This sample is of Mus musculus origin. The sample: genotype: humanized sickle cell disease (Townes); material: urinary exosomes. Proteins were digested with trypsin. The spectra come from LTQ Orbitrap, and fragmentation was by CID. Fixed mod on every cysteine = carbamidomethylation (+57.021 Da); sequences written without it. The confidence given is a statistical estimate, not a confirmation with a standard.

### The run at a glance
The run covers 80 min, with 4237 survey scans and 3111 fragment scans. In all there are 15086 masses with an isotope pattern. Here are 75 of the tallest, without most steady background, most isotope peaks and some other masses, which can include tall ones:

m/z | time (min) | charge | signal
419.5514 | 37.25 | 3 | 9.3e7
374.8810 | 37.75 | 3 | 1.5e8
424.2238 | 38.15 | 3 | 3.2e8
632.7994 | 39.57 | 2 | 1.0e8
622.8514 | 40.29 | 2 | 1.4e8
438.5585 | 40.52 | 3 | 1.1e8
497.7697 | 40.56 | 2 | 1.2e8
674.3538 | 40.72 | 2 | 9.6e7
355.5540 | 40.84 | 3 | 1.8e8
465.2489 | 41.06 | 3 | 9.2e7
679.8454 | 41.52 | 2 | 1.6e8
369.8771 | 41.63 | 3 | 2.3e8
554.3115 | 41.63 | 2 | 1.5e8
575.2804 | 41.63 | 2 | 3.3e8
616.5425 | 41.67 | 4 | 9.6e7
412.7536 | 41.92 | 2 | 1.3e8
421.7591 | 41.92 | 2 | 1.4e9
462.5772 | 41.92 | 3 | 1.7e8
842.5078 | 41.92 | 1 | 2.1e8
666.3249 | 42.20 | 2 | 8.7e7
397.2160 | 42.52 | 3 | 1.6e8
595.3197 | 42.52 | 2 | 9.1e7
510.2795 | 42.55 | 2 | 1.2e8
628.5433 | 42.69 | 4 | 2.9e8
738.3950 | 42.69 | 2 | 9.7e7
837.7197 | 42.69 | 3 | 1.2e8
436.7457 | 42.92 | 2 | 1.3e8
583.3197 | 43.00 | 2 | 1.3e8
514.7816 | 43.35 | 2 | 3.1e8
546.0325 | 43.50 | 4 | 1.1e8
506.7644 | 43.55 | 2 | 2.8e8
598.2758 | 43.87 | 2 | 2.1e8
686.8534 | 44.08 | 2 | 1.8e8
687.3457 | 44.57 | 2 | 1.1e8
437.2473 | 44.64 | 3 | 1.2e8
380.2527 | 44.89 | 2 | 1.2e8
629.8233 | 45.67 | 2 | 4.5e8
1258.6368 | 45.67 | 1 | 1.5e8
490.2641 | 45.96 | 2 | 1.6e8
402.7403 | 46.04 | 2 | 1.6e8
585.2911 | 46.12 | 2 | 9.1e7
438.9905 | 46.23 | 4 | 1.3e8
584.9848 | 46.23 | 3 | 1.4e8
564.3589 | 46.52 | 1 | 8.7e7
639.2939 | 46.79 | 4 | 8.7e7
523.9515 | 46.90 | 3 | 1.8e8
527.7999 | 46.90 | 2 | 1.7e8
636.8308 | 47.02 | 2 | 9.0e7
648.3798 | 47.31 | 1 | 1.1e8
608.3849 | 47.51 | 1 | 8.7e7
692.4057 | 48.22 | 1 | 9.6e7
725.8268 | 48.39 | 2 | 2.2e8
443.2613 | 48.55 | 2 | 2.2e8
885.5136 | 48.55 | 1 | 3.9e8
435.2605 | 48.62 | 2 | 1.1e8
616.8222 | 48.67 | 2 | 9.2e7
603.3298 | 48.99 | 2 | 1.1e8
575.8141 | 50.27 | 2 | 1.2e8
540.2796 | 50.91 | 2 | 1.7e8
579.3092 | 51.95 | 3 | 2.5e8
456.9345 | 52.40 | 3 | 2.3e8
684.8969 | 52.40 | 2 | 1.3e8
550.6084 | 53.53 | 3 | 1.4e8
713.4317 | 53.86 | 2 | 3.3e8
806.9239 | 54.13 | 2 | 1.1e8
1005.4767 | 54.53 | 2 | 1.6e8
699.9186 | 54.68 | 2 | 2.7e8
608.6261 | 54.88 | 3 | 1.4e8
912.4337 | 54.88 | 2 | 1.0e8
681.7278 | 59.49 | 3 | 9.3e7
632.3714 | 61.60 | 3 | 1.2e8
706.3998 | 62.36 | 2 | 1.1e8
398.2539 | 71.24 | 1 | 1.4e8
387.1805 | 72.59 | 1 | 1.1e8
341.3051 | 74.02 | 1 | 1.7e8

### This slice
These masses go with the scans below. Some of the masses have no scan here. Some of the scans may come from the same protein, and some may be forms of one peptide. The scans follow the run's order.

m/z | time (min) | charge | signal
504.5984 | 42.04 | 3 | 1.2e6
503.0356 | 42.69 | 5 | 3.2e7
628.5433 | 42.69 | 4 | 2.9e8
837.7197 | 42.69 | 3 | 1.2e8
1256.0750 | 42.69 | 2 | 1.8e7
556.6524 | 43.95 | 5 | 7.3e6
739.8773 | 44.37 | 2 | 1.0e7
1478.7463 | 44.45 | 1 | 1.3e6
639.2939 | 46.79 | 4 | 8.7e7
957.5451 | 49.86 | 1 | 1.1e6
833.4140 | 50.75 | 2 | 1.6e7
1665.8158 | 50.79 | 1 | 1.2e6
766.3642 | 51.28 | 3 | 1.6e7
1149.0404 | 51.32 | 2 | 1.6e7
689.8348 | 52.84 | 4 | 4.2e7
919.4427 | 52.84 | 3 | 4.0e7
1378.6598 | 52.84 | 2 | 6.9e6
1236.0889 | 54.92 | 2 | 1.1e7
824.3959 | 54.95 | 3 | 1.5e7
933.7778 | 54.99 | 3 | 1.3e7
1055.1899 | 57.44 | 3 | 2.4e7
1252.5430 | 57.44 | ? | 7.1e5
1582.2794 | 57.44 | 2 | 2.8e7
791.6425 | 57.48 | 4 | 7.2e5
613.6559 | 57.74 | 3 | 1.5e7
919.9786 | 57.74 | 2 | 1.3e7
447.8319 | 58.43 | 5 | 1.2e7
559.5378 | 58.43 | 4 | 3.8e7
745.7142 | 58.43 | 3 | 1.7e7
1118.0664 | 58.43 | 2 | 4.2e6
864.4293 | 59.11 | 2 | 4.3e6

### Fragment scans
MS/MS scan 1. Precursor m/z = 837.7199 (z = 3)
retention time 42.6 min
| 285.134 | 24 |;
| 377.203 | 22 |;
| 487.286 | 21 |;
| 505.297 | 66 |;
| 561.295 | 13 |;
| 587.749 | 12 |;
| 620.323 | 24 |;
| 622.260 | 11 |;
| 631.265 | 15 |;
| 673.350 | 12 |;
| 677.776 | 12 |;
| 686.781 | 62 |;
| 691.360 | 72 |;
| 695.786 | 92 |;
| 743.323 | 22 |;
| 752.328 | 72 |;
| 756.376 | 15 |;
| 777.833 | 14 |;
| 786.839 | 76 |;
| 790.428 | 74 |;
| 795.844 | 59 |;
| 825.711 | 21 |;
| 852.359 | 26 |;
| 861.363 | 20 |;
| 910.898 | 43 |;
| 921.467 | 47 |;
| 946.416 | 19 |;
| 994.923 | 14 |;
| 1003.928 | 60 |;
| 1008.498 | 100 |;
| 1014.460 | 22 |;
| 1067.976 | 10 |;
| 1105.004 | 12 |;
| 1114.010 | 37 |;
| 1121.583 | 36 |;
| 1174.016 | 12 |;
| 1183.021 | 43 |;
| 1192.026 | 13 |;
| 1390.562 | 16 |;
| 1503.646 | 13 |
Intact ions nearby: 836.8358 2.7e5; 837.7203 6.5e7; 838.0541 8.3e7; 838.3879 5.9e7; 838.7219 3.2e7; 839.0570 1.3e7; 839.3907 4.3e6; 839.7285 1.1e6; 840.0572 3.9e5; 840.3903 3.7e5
Ion assignments: 377.203 = y3 +TEK, 505.297 = y4 +K, 620.323 = y5 +D, 691.360 = y6 +A, 790.428 = y7 +V, 921.467 = y8 +M, 1008.498 = y9 +S, 1121.583 = y10 +L, 561.295 = y10++, 1114.010 = y19++, 285.134 = b2 +FH, 756.376 = b6, 1014.460 = b8 +EE, 587.749 = b9++ +C, 631.265 = b10++ +S, 1390.562 = b11 +E, 695.786 = b11++, 1503.646 = b12 +L, 752.328 = b12++, 795.844 = b13++ +S, 861.363 = b14++ +M, 910.898 = b15++ +V, 946.416 = b16++ +A, 1003.928 = b17++ +D, 1067.976 = b18++ +K, 1183.021 = b20++ +TE, 487.286 = y4-H2O, 673.350 = y6-H2O, 1105.004 = y19-H2O++, 622.260 = b10-H2O++, 686.781 = b11-H2O++, 743.323 = b12-H2O++, 786.839 = b13-H2O++, 852.359 = b14-H2O++, 994.923 = b17-H2O++, 1174.016 = b20-H2O++
Putative peptide: FHTVRDEECSELSMVADKTEK 0.99
Protein: Major urinary protein 11 (Mup11, P04938) (or a close relative)

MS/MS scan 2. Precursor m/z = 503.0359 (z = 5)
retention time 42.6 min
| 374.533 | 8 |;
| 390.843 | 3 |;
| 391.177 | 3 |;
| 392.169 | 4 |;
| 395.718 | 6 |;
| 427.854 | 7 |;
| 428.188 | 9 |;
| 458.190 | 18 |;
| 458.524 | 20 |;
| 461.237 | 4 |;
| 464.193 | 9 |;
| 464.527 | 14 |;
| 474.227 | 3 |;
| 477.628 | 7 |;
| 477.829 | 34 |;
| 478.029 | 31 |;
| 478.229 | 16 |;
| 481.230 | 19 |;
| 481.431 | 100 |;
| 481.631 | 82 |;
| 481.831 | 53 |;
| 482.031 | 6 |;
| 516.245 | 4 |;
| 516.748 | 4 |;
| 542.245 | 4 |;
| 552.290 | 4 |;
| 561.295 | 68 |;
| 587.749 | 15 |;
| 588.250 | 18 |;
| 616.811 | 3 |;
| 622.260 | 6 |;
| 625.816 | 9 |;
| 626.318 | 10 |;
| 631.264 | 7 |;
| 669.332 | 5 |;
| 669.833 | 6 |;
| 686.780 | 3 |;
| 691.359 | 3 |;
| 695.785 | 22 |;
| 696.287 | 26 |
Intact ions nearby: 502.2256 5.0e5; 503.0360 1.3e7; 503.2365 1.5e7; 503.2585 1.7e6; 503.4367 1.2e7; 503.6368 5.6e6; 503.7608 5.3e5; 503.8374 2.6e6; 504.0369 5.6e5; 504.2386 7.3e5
The same neutral mass as scan 1, in a different charge state and at about the same time. Recurring here: that scan's b9++, b10++, b11++, y6 and y10++.
Ion assignments: 691.359 = y6, 395.718 = y7++ +V, 461.237 = y8++ +M, 561.295 = y10++ +LS, 374.533 = y10+++, 625.816 = y11++ +E, 669.332 = y12++ +S, 587.749 = b9++, 392.169 = b9+++, 631.264 = b10++ +S, 695.785 = b11++ +E, 464.193 = b11+++, 552.290 = y10-H2O++, 616.811 = y11-H2O++, 622.260 = b10-H2O++, 686.780 = b11-H2O++, 464.527 = b11+++ M+1, 588.250 = b9++ M+1, 626.318 = y11++ M+1, 669.833 = y12++ M+1, 696.287 = b11++ M+1
Putative peptide: FHTVRDEECSELSMVADKTEK 0.90
Protein: Major urinary protein 11 (Mup11, P04938) (or a close relative)

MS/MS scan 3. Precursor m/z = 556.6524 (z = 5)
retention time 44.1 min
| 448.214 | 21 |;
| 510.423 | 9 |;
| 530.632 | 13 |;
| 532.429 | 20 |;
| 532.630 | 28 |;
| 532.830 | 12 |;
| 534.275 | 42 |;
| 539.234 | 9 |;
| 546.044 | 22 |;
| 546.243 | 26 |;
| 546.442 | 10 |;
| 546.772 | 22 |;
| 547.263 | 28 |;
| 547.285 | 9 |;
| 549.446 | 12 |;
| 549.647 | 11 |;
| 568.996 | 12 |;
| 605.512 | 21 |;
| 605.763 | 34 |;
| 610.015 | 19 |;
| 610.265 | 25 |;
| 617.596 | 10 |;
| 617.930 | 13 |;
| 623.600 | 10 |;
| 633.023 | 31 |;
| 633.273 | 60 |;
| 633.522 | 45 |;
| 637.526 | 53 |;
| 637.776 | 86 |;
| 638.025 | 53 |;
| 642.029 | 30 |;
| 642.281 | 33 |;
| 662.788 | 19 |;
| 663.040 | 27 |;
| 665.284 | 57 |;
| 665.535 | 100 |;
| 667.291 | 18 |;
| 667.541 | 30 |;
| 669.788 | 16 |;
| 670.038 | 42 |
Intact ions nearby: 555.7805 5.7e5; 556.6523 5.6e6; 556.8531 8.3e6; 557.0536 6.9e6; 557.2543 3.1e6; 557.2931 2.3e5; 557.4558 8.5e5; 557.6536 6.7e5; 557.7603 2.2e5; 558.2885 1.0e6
Ion assignments: 448.214 = y4, 547.285 = y5 +V, 623.600 = y17+++
Putative peptide: LTQFHFHWGNSNDHGSEHTVDGTR 0.60
Protein: Carbonic anhydrase 1 (Ca1, P13634), if the peptide is right

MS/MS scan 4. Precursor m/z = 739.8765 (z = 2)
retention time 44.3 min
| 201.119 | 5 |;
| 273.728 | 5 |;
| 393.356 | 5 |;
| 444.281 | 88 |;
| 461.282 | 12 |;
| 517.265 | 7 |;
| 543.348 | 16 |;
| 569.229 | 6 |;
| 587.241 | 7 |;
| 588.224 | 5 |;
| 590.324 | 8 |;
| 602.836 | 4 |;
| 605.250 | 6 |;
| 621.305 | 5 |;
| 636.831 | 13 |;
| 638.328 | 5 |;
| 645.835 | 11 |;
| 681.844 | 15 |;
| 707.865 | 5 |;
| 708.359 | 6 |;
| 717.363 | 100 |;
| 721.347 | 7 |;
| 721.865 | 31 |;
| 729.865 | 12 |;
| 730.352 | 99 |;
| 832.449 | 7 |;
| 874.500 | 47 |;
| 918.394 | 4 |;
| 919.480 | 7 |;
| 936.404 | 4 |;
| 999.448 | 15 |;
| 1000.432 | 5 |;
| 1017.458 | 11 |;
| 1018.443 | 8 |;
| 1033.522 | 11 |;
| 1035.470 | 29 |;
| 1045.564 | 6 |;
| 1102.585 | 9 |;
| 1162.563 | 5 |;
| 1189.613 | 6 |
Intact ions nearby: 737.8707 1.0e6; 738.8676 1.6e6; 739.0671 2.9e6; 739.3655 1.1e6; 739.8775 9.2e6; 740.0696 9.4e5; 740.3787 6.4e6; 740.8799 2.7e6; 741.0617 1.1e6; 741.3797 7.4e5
Ion assignments: 444.281 = y4, 543.348 = y5 +V, 874.500 = y8 +PSF, 1045.564 = y10 +GN, 1102.585 = y11 +G, 1189.613 = y12 +S, 645.835 = y13++ +T, 605.250 = b7, 936.404 = b10 +PSF, 1035.470 = b11 +V, 636.831 = y13-H2O++, 587.241 = b7-H2O, 588.224 = b7-NH3, 918.394 = b10-H2O, 1017.458 = b11-H2O, 1018.443 = b11-NH3
Putative peptide: TSTSGGNPSFVPLSK 0.99
Protein: Napsin-A (Napsa, O09043)

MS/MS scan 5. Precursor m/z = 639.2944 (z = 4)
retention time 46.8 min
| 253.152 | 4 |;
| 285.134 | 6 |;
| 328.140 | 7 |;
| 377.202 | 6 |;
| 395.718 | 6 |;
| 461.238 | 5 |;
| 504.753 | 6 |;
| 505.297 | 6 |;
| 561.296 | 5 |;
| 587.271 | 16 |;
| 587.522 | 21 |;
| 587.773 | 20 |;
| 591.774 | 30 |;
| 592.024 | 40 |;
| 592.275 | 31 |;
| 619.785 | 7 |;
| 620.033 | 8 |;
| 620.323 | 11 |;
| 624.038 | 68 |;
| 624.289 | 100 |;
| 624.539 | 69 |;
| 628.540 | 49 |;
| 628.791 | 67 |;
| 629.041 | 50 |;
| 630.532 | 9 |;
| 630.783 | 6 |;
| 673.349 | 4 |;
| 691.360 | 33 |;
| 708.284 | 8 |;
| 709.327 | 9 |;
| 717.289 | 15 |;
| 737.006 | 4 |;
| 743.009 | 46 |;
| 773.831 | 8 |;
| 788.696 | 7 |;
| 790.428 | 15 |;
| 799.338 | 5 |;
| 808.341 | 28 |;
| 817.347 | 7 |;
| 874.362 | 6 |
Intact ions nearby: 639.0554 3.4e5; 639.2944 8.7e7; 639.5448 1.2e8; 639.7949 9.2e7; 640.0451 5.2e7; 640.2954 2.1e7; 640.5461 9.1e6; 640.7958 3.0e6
Compared with scan 2, this peptide measures about 43.01 Da heavier. Recurring here: that scan's y6, y7++, y8++ and y10++. Moved by the same mass, divided by the ion's charge: that scan's b11++ to 717.289.
Ion assignments: 377.202 = y3 +TEK, 505.297 = y4 +K, 253.152 = y4++, 620.323 = y5 +D, 691.360 = y6 +A, 790.428 = y7 +V, 395.718 = y7++, 461.238 = y8++ +M, 504.753 = y9++ +S, 561.296 = y10++ +L, 709.327 = y18+++, 743.009 = y19+++ +T, 788.696 = y20+++ +H, 591.774 = y20++++, 328.140 = b2 +[Carbamyl]-FH, 717.289 = b11++, 773.831 = b12++ +L, 817.347 = b13++ +S, 673.349 = y6-H2O, 708.284 = b11-H2O++, 808.341 = b13-H2O++, 874.362 = b14-NH3++, 592.024 = y20++++ M+1, 592.275 = y20++++ M+2
Putative peptide: [Carbamyl]-FHTVRDEECSELSMVADKTEK 0.80
Protein: Major urinary protein 11 (Mup11, P04938) (or a close relative), if the peptide is right

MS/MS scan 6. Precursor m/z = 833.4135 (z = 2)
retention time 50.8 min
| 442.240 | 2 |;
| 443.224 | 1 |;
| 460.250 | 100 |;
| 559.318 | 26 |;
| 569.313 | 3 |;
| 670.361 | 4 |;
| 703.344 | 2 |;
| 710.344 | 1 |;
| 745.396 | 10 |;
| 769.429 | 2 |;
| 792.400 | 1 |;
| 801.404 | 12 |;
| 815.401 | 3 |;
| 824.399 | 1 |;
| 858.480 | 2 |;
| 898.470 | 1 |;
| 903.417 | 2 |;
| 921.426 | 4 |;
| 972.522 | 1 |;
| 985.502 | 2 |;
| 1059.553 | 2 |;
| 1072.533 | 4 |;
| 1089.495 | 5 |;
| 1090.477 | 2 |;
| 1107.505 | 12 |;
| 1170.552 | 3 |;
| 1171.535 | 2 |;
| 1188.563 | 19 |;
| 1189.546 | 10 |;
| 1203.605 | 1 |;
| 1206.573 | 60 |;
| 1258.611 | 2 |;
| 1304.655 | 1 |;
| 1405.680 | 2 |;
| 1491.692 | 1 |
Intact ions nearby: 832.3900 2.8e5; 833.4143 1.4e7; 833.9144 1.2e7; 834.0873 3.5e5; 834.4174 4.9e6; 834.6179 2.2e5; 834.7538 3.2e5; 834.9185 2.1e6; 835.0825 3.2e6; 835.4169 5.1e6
Ion assignments: 460.250 = y4, 559.318 = y5 +V, 745.396 = y6 +W, 858.480 = y7 +L, 972.522 = y8 +N, 1059.553 = y9 +S, 1203.605 = y11 +GS, 1304.655 = y12 +T, 710.344 = y13++ +D, 921.426 = b9, 1107.505 = b10 +W, 1206.573 = b11 +V, 442.240 = y4-H2O, 443.224 = y4-NH3, 903.417 = b9-H2O, 1089.495 = b10-H2O, 1090.477 = b10-NH3, 1188.563 = b11-H2O, 1189.546 = b11-NH3, 824.399 = parent-H2O++
Putative peptide: VFDTGSSNLWVPSTR 0.99
Protein: Napsin-A (Napsa, O09043)

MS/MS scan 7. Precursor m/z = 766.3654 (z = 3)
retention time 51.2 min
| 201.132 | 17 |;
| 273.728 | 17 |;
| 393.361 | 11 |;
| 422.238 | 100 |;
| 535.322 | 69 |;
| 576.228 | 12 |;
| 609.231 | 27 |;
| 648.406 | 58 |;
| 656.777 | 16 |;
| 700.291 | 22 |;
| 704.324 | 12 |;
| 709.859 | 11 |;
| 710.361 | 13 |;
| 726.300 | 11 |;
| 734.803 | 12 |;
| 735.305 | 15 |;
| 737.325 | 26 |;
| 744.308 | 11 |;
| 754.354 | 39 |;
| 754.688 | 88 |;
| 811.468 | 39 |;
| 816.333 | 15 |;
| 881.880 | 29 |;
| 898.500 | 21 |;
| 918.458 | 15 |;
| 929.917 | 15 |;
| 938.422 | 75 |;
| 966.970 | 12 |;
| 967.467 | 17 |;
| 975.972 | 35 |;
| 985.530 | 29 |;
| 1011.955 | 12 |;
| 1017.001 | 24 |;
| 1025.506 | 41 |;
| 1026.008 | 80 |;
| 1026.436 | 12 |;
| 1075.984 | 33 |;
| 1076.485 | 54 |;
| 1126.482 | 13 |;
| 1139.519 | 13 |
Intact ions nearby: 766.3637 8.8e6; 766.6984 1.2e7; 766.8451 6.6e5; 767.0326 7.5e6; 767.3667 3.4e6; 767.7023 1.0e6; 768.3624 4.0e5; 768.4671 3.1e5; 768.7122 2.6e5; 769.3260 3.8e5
Ion assignments: 422.238 = y3 +FQK, 535.322 = y4 +I, 648.406 = y5 +I, 811.468 = y6 +Y, 898.500 = y7 +S, 985.530 = y8 +S, 918.458 = y15++, 975.972 = y16++ +D, 1025.506 = y17++ +V, 609.231 = b5, 737.325 = b6 +K, 1126.482 = b9 +PYE, 656.777 = b11++ +GE, 700.291 = b12++ +S, 881.880 = b15++ +SYI, 938.422 = b16++ +I, 1011.955 = b17++ +F, 1075.984 = b18++ +Q, 966.970 = y16-H2O++, 967.467 = y16-NH3++, 1017.001 = y17-NH3++, 734.803 = b13-H2O++, 816.333 = b14-H2O++, 929.917 = b16-NH3++, 576.228 = internal PYEGE, 735.305 = b13-H2O++ M+1, 1026.008 = y17++ M+1, 1076.485 = b18++ M+1
Putative peptide: SCVDFKPYEGESSYIIFQK 0.99
Protein: Meprin A subunit alpha (Mep1a, P28825)

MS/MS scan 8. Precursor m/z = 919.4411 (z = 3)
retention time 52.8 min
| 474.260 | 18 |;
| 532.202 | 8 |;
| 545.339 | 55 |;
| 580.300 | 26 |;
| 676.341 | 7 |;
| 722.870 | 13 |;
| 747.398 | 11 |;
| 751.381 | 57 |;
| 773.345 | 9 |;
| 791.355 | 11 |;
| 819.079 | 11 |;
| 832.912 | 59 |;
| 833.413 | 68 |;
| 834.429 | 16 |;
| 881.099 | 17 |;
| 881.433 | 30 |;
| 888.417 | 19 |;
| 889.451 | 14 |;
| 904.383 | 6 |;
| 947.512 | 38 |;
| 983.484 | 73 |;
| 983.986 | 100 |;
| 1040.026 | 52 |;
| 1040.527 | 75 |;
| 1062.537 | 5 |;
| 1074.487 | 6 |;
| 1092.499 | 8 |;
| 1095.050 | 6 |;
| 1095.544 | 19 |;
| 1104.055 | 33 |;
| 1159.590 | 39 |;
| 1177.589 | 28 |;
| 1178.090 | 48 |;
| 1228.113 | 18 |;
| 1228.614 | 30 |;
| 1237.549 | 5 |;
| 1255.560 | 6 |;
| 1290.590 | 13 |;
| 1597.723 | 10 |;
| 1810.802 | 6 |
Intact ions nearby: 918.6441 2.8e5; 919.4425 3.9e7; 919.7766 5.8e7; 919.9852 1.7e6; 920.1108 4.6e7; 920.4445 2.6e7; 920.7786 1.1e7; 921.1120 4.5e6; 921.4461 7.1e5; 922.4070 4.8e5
Ion assignments: 545.339 = y4, 747.398 = y6 +SD, 834.429 = y7 +S, 947.512 = y8 +L, 474.260 = y8++, 1062.537 = y9 +D, 1159.590 = y10 +P, 580.300 = y10++, 722.870 = y12++ +RE, 751.381 = y13++ +G, 832.912 = y14++ +Y, 889.451 = y15++ +L, 983.484 = y17++ +MG, 1040.026 = y18++ +L, 1104.055 = y19++ +Q, 1177.589 = y20++ +F, 1228.113 = y21++ +T, 819.079 = y21+++, 881.099 = y23+++ +GE, 791.355 = b7, 1092.499 = b10 +MGL, 1255.560 = b11 +Y, 1597.723 = b14 +GRE, 1095.050 = y19-H2O++, 1095.544 = y19-NH3++, 532.202 = b5-H2O, 773.345 = b7-H2O, 904.383 = b8-H2O, 1074.487 = b10-H2O, 1237.549 = b11-H2O, 833.413 = y14++ M+1, 881.433 = y23+++ M+1, 983.986 = y17++ M+1, 1040.527 = y18++ M+1, 1178.090 = y20++ M+1, 1228.614 = y21++ M+1
Putative peptide: DGETFQLMGLYGREPDLSSDIKER 0.99
Protein: Major urinary protein 11 (Mup11, P04938) (or a close relative)

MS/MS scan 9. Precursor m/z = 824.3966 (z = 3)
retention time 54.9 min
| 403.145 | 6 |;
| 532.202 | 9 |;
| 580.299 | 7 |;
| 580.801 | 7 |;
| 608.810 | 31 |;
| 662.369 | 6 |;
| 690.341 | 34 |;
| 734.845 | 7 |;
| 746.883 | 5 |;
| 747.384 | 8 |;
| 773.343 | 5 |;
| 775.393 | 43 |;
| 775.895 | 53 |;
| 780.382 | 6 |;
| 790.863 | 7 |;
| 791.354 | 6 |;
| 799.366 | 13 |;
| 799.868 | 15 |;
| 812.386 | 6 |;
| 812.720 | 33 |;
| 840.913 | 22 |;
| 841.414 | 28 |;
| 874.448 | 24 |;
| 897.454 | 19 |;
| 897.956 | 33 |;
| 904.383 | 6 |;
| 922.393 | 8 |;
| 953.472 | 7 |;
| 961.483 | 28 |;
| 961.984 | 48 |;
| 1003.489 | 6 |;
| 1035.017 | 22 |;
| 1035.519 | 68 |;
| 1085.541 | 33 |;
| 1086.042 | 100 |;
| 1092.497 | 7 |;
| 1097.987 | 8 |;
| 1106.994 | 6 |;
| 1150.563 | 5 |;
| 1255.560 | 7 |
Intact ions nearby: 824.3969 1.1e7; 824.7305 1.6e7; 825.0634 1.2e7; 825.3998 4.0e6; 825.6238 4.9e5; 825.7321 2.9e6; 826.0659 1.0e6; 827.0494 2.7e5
Compared with scan 8, this peptide measures about 285.13 Da lighter. The peaks in common include scan 8's b7, b10 and b11. Shifted by that mass, divided by the ion's charge: scan 8's y8 to 662.369 (y6 here), y10 to 874.448 (y8 here), y12++ to 580.299 (y10++ here), y13++ to 608.810 (y11++ here), y14++ to 690.341 (y12++ here).
Ion assignments: 662.369 = y6, 874.448 = y8 +PD, 1003.489 = y9 +E, 580.299 = y10++ +R, 608.810 = y11++ +G, 690.341 = y12++ +Y, 746.883 = y13++ +L, 775.393 = y14++ +G, 840.913 = y15++ +M, 897.454 = y16++ +L, 961.483 = y17++ +Q, 1035.017 = y18++ +F, 1085.541 = y19++ +T, 403.145 = b4, 791.354 = b7 +FQL, 922.393 = b8 +M, 1092.497 = b10 +GL, 1255.560 = b11 +Y, 734.845 = b13++ +GR, 799.366 = b14++ +E, 532.202 = b5-H2O, 773.343 = b7-H2O, 904.383 = b8-H2O, 1097.987 = b20-NH3++, 580.801 = y10++ M+1, 747.384 = y13++ M+1, 775.895 = y14++ M+1, 799.868 = b14++ M+1, 841.414 = y15++ M+1, 897.956 = y16++ M+1, 961.984 = y17++ M+1
Putative peptide: DGETFQLMGLYGREPDLSSDIK 0.99
Protein: Major urinary protein 11 (Mup11, P04938) (or a close relative)

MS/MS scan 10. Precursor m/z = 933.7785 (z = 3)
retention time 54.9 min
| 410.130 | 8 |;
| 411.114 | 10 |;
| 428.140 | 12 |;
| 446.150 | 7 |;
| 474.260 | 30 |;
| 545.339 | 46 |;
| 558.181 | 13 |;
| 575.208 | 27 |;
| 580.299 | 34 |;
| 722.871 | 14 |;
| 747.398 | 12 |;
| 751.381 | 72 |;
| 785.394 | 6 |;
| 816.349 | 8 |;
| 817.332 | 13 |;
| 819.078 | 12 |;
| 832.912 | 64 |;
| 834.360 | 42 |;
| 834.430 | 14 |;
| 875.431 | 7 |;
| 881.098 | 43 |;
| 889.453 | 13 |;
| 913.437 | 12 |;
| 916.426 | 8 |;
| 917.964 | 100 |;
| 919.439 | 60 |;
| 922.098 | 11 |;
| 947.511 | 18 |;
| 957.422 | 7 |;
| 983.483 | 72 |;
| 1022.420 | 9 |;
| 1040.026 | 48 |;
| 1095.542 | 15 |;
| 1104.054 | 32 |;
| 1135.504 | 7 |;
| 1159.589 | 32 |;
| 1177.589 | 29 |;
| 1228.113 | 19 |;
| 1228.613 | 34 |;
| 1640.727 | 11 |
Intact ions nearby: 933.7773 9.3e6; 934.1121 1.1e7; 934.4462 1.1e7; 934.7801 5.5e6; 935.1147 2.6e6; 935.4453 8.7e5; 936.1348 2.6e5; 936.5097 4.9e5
Compared with scan 8, this peptide measures about 43.01 Da heavier. Recurring here: that scan's y15++, y17++, y18++, y19++, y20++, y21++, y21+++ and y23+++. Moved by the same mass: that scan's b7 to 834.360, b10 to 1135.504, b14 to 1640.727.
Ion assignments: 545.339 = y4, 747.398 = y6 +SD, 834.430 = y7 +S, 947.511 = y8 +L, 474.260 = y8++, 1159.589 = y10 +PD, 580.299 = y10++, 722.871 = y12++ +RE, 751.381 = y13++ +G, 832.912 = y14++ +Y, 889.453 = y15++ +L, 917.964 = y16++ +G, 983.483 = y17++ +M, 1040.026 = y18++ +L, 1104.054 = y19++ +Q, 1177.589 = y20++ +F, 1228.113 = y21++ +T, 819.078 = y21+++, 881.098 = y23+++ +GE, 446.150 = b4, 834.360 = b7 +FQL, 1022.420 = b9 +MG, 1135.504 = b10 +L, 1640.727 = b14, 1095.542 = y19-NH3++, 428.140 = b4-H2O, 575.208 = b5-H2O, 816.349 = b7-H2O, 817.332 = b7-NH3, 1228.613 = y21++ M+1
Putative peptide: [Carbamyl]-DGETFQLMGLYGREPDLSSDIKER 0.65
Protein: Major urinary protein 11 (Mup11, P04938) (or a close relative), if the peptide is right

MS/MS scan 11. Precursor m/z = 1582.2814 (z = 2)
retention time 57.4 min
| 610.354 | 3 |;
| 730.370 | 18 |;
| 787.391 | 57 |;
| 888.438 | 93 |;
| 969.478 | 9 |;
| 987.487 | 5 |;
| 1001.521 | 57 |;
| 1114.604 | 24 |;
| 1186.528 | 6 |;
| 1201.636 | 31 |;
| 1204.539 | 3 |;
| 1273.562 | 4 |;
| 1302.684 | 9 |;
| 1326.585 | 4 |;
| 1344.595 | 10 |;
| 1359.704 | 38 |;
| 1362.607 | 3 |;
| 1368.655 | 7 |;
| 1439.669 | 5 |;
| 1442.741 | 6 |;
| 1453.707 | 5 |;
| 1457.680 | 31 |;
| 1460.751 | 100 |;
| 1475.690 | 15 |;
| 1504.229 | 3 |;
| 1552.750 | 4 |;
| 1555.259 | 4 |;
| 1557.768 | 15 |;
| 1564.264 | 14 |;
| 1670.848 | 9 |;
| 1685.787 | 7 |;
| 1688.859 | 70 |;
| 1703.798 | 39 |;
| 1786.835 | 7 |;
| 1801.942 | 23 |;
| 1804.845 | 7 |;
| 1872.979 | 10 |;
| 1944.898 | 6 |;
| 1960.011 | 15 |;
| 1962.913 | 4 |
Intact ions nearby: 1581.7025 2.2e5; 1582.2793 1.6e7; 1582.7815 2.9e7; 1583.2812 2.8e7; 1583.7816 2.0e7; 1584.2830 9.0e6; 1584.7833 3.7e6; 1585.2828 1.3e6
Ion assignments: 730.370 = y6, 787.391 = y7 +G, 888.438 = y8 +T, 1001.521 = y9 +I, 1114.604 = y10 +L, 1201.636 = y11 +S, 1302.684 = y12 +T, 1359.704 = y13 +G, 1460.751 = y14 +T, 1688.859 = y16 +LD, 1801.942 = y17 +I, 1872.979 = y18 +A, 1960.011 = y19 +S, 1368.655 = y26++, 1453.707 = y28++ +GL, 1504.229 = y29++ +T, 987.487 = b10, 1204.539 = b12 +GC, 1362.607 = b14 +SA, 1475.690 = b15 +I, 1703.798 = b17 +LD, 1804.845 = b18 +T, 1962.913 = b20 +GT, 1442.741 = y14-H2O, 1557.768 = y15-H2O, 1670.848 = y16-H2O, 610.354 = b7-H2O, 969.478 = b10-H2O, 1186.528 = b12-H2O, 1273.562 = b13-H2O, 1344.595 = b14-H2O, 1457.680 = b15-H2O, 1685.787 = b17-H2O, 1786.835 = b18-H2O, 1944.898 = b20-H2O
Putative peptide: VGTGLSLCAQGCSAILDTGTSLITGPSEEIR 0.99
Protein: Napsin-A (Napsa, O09043)

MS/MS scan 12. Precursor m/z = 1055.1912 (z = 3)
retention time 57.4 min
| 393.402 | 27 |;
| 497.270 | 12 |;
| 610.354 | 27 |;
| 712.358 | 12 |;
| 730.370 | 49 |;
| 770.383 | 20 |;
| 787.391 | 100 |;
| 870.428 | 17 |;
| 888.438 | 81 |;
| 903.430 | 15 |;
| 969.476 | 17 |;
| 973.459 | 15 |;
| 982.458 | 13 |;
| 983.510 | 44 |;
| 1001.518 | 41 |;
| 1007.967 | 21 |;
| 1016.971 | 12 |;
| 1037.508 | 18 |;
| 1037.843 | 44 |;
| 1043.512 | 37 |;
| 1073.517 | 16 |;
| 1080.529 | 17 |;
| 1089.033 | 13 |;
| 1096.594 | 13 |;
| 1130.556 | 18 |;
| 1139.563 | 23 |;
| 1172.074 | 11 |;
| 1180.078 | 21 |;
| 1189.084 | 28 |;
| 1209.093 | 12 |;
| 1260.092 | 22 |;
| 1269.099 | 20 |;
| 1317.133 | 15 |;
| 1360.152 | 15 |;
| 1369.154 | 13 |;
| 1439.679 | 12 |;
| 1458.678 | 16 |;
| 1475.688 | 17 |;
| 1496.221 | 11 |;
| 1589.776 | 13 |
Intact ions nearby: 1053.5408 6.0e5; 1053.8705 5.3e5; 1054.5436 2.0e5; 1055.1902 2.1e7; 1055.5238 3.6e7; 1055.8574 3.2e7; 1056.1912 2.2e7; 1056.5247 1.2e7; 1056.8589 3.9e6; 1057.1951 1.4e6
Same neutral mass as scan 11, in a different charge state and at about the same time. The peaks in common include that scan's b15, y6, y7, y8 and y9.
Ion assignments: 730.370 = y6, 787.391 = y7 +G, 888.438 = y8 +T, 1001.518 = y9 +I, 1089.033 = y21++, 1475.688 = b15, 712.358 = y6-H2O, 870.428 = y8-H2O, 983.510 = y9-H2O, 1096.594 = y10-H2O, 1080.529 = y21-NH3++, 1180.078 = y23-NH3++, 1260.092 = y24-NH3++, 1360.152 = y26-NH3++, 497.270 = b6-H2O, 610.354 = b7-H2O, 770.383 = b8-H2O, 969.476 = b10-H2O, 1458.678 = b15-NH3
Putative peptide: VGTGLSLCAQGCSAILDTGTSLITGPSEEIR 0.60
Protein: Napsin-A (Napsa, O09043), if the peptide is right

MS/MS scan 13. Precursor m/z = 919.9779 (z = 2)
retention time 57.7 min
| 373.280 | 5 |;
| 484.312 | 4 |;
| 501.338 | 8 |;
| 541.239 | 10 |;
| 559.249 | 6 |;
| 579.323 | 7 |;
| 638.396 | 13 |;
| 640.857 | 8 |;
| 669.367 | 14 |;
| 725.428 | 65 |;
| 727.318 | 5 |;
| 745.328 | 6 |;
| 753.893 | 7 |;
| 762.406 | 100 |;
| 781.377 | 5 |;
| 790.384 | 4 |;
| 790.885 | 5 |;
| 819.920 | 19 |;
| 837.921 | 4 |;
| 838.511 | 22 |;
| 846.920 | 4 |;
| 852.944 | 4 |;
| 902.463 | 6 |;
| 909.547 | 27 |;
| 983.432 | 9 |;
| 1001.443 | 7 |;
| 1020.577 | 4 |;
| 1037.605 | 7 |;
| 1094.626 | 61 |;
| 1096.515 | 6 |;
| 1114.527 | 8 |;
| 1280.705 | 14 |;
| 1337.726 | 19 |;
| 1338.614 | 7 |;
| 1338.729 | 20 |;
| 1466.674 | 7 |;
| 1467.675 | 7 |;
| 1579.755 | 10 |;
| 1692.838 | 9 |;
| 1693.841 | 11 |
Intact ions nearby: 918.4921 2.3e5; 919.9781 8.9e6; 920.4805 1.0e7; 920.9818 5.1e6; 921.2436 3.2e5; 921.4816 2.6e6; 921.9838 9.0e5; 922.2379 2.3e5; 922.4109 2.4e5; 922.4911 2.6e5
Ion assignments: 373.280 = y3 +LLK, 501.338 = y4 +Q, 638.396 = y5 +H, 725.428 = y6 +S, 838.511 = y7 +I, 909.547 = y8 +A, 1037.605 = y9 +Q, 1094.626 = y10 +G, 1280.705 = y11 +W, 640.857 = y11++, 1337.726 = y12 +G, 669.367 = y12++, 762.406 = y13++ +W, 819.920 = y14++ +D, 559.249 = b5, 745.328 = b6 +W, 1001.443 = b9 +GQA, 1114.527 = b10 +I, 1338.614 = b12 +SH, 1466.674 = b13 +Q, 1579.755 = b14 +L, 790.384 = b14++, 1692.838 = b15 +L, 846.920 = b15++, 484.312 = y4-NH3, 1020.577 = y9-NH3, 753.893 = y13-NH3++, 541.239 = b5-H2O, 727.318 = b6-H2O, 983.432 = b9-H2O, 1096.515 = b10-H2O, 781.377 = b14-H2O++, 837.921 = b15-H2O++, 790.885 = b14++ M+1, 1338.729 = y12 M+1, 1467.675 = b13 M+1, 1693.841 = b15 M+1
Putative peptide: SLDWGWGQAISHQLLK 0.99
Protein: Meprin A subunit alpha (Mep1a, P28825)

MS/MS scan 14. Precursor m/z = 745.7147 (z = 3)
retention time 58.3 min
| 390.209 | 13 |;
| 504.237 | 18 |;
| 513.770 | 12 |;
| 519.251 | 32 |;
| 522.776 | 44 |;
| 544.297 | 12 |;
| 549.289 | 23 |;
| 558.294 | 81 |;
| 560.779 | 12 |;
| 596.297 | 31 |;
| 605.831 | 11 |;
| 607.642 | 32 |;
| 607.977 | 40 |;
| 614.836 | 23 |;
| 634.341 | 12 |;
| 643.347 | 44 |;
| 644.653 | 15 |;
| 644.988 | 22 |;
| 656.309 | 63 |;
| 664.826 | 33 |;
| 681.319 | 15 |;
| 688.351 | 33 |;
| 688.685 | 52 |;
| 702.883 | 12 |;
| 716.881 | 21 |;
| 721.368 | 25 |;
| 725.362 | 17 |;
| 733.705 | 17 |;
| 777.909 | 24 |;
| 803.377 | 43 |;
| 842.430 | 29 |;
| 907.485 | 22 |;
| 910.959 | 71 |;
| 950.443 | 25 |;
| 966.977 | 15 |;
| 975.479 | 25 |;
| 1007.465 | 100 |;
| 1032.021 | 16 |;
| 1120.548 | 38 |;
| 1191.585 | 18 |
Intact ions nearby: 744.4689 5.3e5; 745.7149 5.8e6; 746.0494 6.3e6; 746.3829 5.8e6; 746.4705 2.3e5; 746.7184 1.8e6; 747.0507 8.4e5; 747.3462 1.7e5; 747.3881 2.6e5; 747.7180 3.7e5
Ion assignments: 390.209 = y3 +QSR, 519.251 = y4 +E, 656.309 = y5 +H, 803.377 = y6 +F, 950.443 = y7 +F, 1007.465 = y8 +G, 504.237 = y8++, 1120.548 = y9 +L, 560.779 = y9++, 1191.585 = y10 +A, 596.297 = y10++, 664.826 = y11++ +H, 721.368 = y12++ +L, 777.909 = y13++ +I, 842.430 = y14++ +E, 910.959 = y15++ +H, 975.479 = y16++ +E, 1032.021 = y17++ +I, 688.351 = y17+++, 681.319 = b6, 907.485 = b8 +IL, 522.776 = b9++ +H, 558.294 = b10++ +A, 614.836 = b11++ +L, 643.347 = b12++ +G, 716.881 = b13++ +F, 966.977 = y16-NH3++, 513.770 = b9-H2O++, 549.289 = b10-H2O++, 605.831 = b11-H2O++, 634.341 = b12-H2O++, 688.685 = y17+++ M+1
Putative peptide: ATIEHEILHALGFFHEQSR 0.99
Protein: Meprin A subunit alpha (Mep1a, P28825)

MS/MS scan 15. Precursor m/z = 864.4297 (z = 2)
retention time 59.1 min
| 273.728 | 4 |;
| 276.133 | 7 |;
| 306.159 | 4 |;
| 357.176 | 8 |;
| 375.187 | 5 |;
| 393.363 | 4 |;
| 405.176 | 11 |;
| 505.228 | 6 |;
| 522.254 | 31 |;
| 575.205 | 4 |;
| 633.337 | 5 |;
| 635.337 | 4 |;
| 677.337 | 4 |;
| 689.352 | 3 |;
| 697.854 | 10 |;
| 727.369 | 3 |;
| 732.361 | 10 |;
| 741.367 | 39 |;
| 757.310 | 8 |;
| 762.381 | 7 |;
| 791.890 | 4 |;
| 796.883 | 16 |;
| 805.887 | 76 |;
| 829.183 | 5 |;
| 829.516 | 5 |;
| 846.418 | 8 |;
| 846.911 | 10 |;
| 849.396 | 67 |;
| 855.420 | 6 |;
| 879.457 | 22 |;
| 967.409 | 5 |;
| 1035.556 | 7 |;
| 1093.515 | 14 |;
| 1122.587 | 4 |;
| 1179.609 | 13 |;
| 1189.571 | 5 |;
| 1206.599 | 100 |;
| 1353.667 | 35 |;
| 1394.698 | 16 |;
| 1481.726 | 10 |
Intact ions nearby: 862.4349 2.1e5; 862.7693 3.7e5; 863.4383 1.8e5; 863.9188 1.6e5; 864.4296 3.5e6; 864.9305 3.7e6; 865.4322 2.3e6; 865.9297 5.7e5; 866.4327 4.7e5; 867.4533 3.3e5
Ion assignments: 375.187 = y3 +QEV, 522.254 = y4 +F, 635.337 = y5 +I, 879.457 = y7 +PF, 1035.556 = y8 +R, 1122.587 = y9 +S, 1179.609 = y10 +G, 1394.698 = y12 +SQ, 697.854 = y12++, 849.396 = b7, 1093.515 = b9 +PF, 1206.599 = b10 +I, 1353.667 = b11 +F, 677.337 = b11++, 1481.726 = b12 +Q, 741.367 = b12++, 805.887 = b13++ +E, 357.176 = y3-H2O, 505.228 = y4-NH3, 762.381 = y13-H2O++, 1189.571 = b10-NH3, 732.361 = b12-H2O++, 796.883 = b13-H2O++, 306.159 = a2, 855.420 = parent-H2O++, 276.133 = internal FQ, 405.176 = internal FQE, 633.337 = internal PFIFQ
Putative peptide: WFSQGSRPFIFQEV 0.99
Protein: Pancreatic alpha-amylase 2a5 (Amy2a5, P00688) (or a close relative)

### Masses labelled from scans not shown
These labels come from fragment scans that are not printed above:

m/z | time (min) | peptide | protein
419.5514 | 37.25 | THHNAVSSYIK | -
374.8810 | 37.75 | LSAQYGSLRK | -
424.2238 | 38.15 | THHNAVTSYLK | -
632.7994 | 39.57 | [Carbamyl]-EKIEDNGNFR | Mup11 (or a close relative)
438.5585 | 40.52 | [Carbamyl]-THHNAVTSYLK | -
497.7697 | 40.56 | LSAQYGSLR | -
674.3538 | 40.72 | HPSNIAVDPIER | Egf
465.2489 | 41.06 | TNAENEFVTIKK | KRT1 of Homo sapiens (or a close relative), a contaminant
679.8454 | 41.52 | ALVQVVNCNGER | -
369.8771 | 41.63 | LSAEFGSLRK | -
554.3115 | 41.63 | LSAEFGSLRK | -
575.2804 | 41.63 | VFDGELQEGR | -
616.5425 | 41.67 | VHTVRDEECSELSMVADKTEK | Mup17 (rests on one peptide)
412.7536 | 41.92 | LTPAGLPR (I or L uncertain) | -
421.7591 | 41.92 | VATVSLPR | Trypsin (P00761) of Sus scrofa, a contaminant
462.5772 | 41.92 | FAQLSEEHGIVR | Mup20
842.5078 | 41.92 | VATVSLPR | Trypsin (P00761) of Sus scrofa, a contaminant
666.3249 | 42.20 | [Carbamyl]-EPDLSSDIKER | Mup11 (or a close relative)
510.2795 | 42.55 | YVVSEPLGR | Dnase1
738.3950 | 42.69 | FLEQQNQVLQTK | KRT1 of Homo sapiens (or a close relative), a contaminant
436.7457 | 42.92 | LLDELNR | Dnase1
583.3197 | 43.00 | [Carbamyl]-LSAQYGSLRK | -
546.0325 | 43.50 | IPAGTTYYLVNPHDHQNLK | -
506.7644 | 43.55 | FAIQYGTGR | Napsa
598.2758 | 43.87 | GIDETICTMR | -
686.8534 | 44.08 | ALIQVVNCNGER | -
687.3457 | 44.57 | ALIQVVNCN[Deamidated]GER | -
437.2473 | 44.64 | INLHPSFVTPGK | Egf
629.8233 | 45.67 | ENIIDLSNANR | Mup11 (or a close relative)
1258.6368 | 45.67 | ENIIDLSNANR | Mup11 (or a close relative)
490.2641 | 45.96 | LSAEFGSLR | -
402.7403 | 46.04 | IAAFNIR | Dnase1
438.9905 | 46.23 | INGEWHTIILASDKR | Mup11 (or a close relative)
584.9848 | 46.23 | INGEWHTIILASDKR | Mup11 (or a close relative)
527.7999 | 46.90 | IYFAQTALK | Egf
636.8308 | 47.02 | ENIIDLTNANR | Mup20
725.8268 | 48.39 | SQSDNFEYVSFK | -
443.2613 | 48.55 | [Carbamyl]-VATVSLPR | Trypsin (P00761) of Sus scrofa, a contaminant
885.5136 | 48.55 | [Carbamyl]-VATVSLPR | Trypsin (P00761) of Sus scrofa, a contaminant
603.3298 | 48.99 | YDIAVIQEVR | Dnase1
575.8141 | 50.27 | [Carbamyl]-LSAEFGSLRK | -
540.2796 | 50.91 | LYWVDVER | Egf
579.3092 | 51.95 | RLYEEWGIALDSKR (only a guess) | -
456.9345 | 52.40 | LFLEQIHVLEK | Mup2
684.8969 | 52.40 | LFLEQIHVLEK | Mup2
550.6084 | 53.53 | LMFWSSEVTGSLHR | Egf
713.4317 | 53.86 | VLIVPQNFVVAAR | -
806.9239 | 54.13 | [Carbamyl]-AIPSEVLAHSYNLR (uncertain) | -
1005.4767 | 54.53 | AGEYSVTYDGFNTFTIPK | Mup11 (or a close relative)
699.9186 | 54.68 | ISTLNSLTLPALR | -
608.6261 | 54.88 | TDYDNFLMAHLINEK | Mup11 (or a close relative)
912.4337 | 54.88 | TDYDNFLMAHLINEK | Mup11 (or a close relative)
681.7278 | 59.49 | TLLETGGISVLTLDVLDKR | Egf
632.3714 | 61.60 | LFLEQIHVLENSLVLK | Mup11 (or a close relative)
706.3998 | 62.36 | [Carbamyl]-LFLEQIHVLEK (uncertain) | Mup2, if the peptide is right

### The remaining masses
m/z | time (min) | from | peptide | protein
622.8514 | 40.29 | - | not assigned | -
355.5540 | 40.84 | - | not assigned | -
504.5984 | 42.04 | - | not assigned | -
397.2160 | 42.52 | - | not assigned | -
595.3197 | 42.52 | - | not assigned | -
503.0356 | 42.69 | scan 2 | FHTVRDEECSELSMVADKTEK | Mup11 (or a close relative)
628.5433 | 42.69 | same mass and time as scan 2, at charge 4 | FHTVRDEECSELSMVADKTEK | Mup11 (or a close relative)
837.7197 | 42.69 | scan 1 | FHTVRDEECSELSMVADKTEK | Mup11 (or a close relative)
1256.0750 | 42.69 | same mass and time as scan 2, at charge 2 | FHTVRDEECSELSMVADKTEK | Mup11 (or a close relative)
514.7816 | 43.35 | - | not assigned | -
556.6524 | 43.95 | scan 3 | LTQFHFHWGNSNDHGSEHTVDGTR (uncertain) | Ca1, if the peptide is right
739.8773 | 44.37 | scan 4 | TSTSGGNPSFVPLSK | Napsa
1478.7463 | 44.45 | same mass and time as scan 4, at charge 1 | TSTSGGNPSFVPLSK | Napsa
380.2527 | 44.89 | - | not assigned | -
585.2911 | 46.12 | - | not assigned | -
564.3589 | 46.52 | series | likely an ethoxylated polymer, in a series with steps of C2H4O | -
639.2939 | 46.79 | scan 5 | [Carbamyl]-FHTVRDEECSELSMVADKTEK (uncertain) | Mup11 (or a close relative), if the peptide is right
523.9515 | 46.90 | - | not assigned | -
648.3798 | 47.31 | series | likely an ethoxylated polymer, in a series with steps of C2H4O | -
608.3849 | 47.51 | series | likely an ethoxylated polymer, in a series with steps of C2H4O | -
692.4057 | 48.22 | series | likely an ethoxylated polymer, in a series with steps of C2H4O | -
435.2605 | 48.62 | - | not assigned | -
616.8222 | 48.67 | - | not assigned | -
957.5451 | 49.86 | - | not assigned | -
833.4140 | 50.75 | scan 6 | VFDTGSSNLWVPSTR | Napsa
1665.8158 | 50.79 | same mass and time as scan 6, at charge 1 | VFDTGSSNLWVPSTR | Napsa
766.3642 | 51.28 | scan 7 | SCVDFKPYEGESSYIIFQK | Mep1a
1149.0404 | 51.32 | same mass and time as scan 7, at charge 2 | SCVDFKPYEGESSYIIFQK | Mep1a
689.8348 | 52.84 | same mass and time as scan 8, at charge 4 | DGETFQLMGLYGREPDLSSDIKER | Mup11 (or a close relative)
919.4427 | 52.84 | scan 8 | DGETFQLMGLYGREPDLSSDIKER | Mup11 (or a close relative)
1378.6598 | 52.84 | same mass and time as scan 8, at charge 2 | DGETFQLMGLYGREPDLSSDIKER | Mup11 (or a close relative)
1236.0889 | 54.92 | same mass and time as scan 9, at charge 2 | DGETFQLMGLYGREPDLSSDIK | Mup11 (or a close relative)
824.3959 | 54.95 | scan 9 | DGETFQLMGLYGREPDLSSDIK | Mup11 (or a close relative)
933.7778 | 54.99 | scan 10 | [Carbamyl]-DGETFQLMGLYGREPDLSSDIKER (uncertain) | Mup11 (or a close relative), if the peptide is right
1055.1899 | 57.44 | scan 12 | VGTGLSLCAQGCSAILDTGTSLITGPSEEIR (uncertain) | Napsa, if the peptide is right
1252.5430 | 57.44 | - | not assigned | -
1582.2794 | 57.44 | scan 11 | VGTGLSLCAQGCSAILDTGTSLITGPSEEIR | Napsa
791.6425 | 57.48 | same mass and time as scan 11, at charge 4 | VGTGLSLCAQGCSAILDTGTSLITGPSEEIR | Napsa
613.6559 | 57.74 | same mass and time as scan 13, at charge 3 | SLDWGWGQAISHQLLK | Mep1a
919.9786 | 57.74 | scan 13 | SLDWGWGQAISHQLLK | Mep1a
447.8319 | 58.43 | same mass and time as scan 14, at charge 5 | ATIEHEILHALGFFHEQSR | Mep1a
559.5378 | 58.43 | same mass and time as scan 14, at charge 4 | ATIEHEILHALGFFHEQSR | Mep1a
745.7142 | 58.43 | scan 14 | ATIEHEILHALGFFHEQSR | Mep1a
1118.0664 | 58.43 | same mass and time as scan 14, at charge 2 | ATIEHEILHALGFFHEQSR | Mep1a
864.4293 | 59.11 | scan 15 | WFSQGSRPFIFQEV | Amy2a5 (or a close relative)
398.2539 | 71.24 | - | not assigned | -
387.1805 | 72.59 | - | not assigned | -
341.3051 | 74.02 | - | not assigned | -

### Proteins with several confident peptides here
- Scans 1, 2, 8 and 9: 3 peptides of Major urinary protein 11 (Mup11, P04938). These scans cover residues 75-95 and 129-152 of its 181 residues. Each could also come from a close relative. Scans 5 and 10 may belong here too.
- Scans 4, 6 and 11: 3 peptides of Napsin-A (Napsa, O09043). These scans cover residues 53-67, 89-103 and 262-292 of its 419 residues. Scan 12 may belong here too.
- Scans 7, 13 and 14: 3 peptides of Meprin A subunit alpha (Mep1a, P28825). These scans cover residues 105-123, 150-168 and 563-578 of its 747 residues.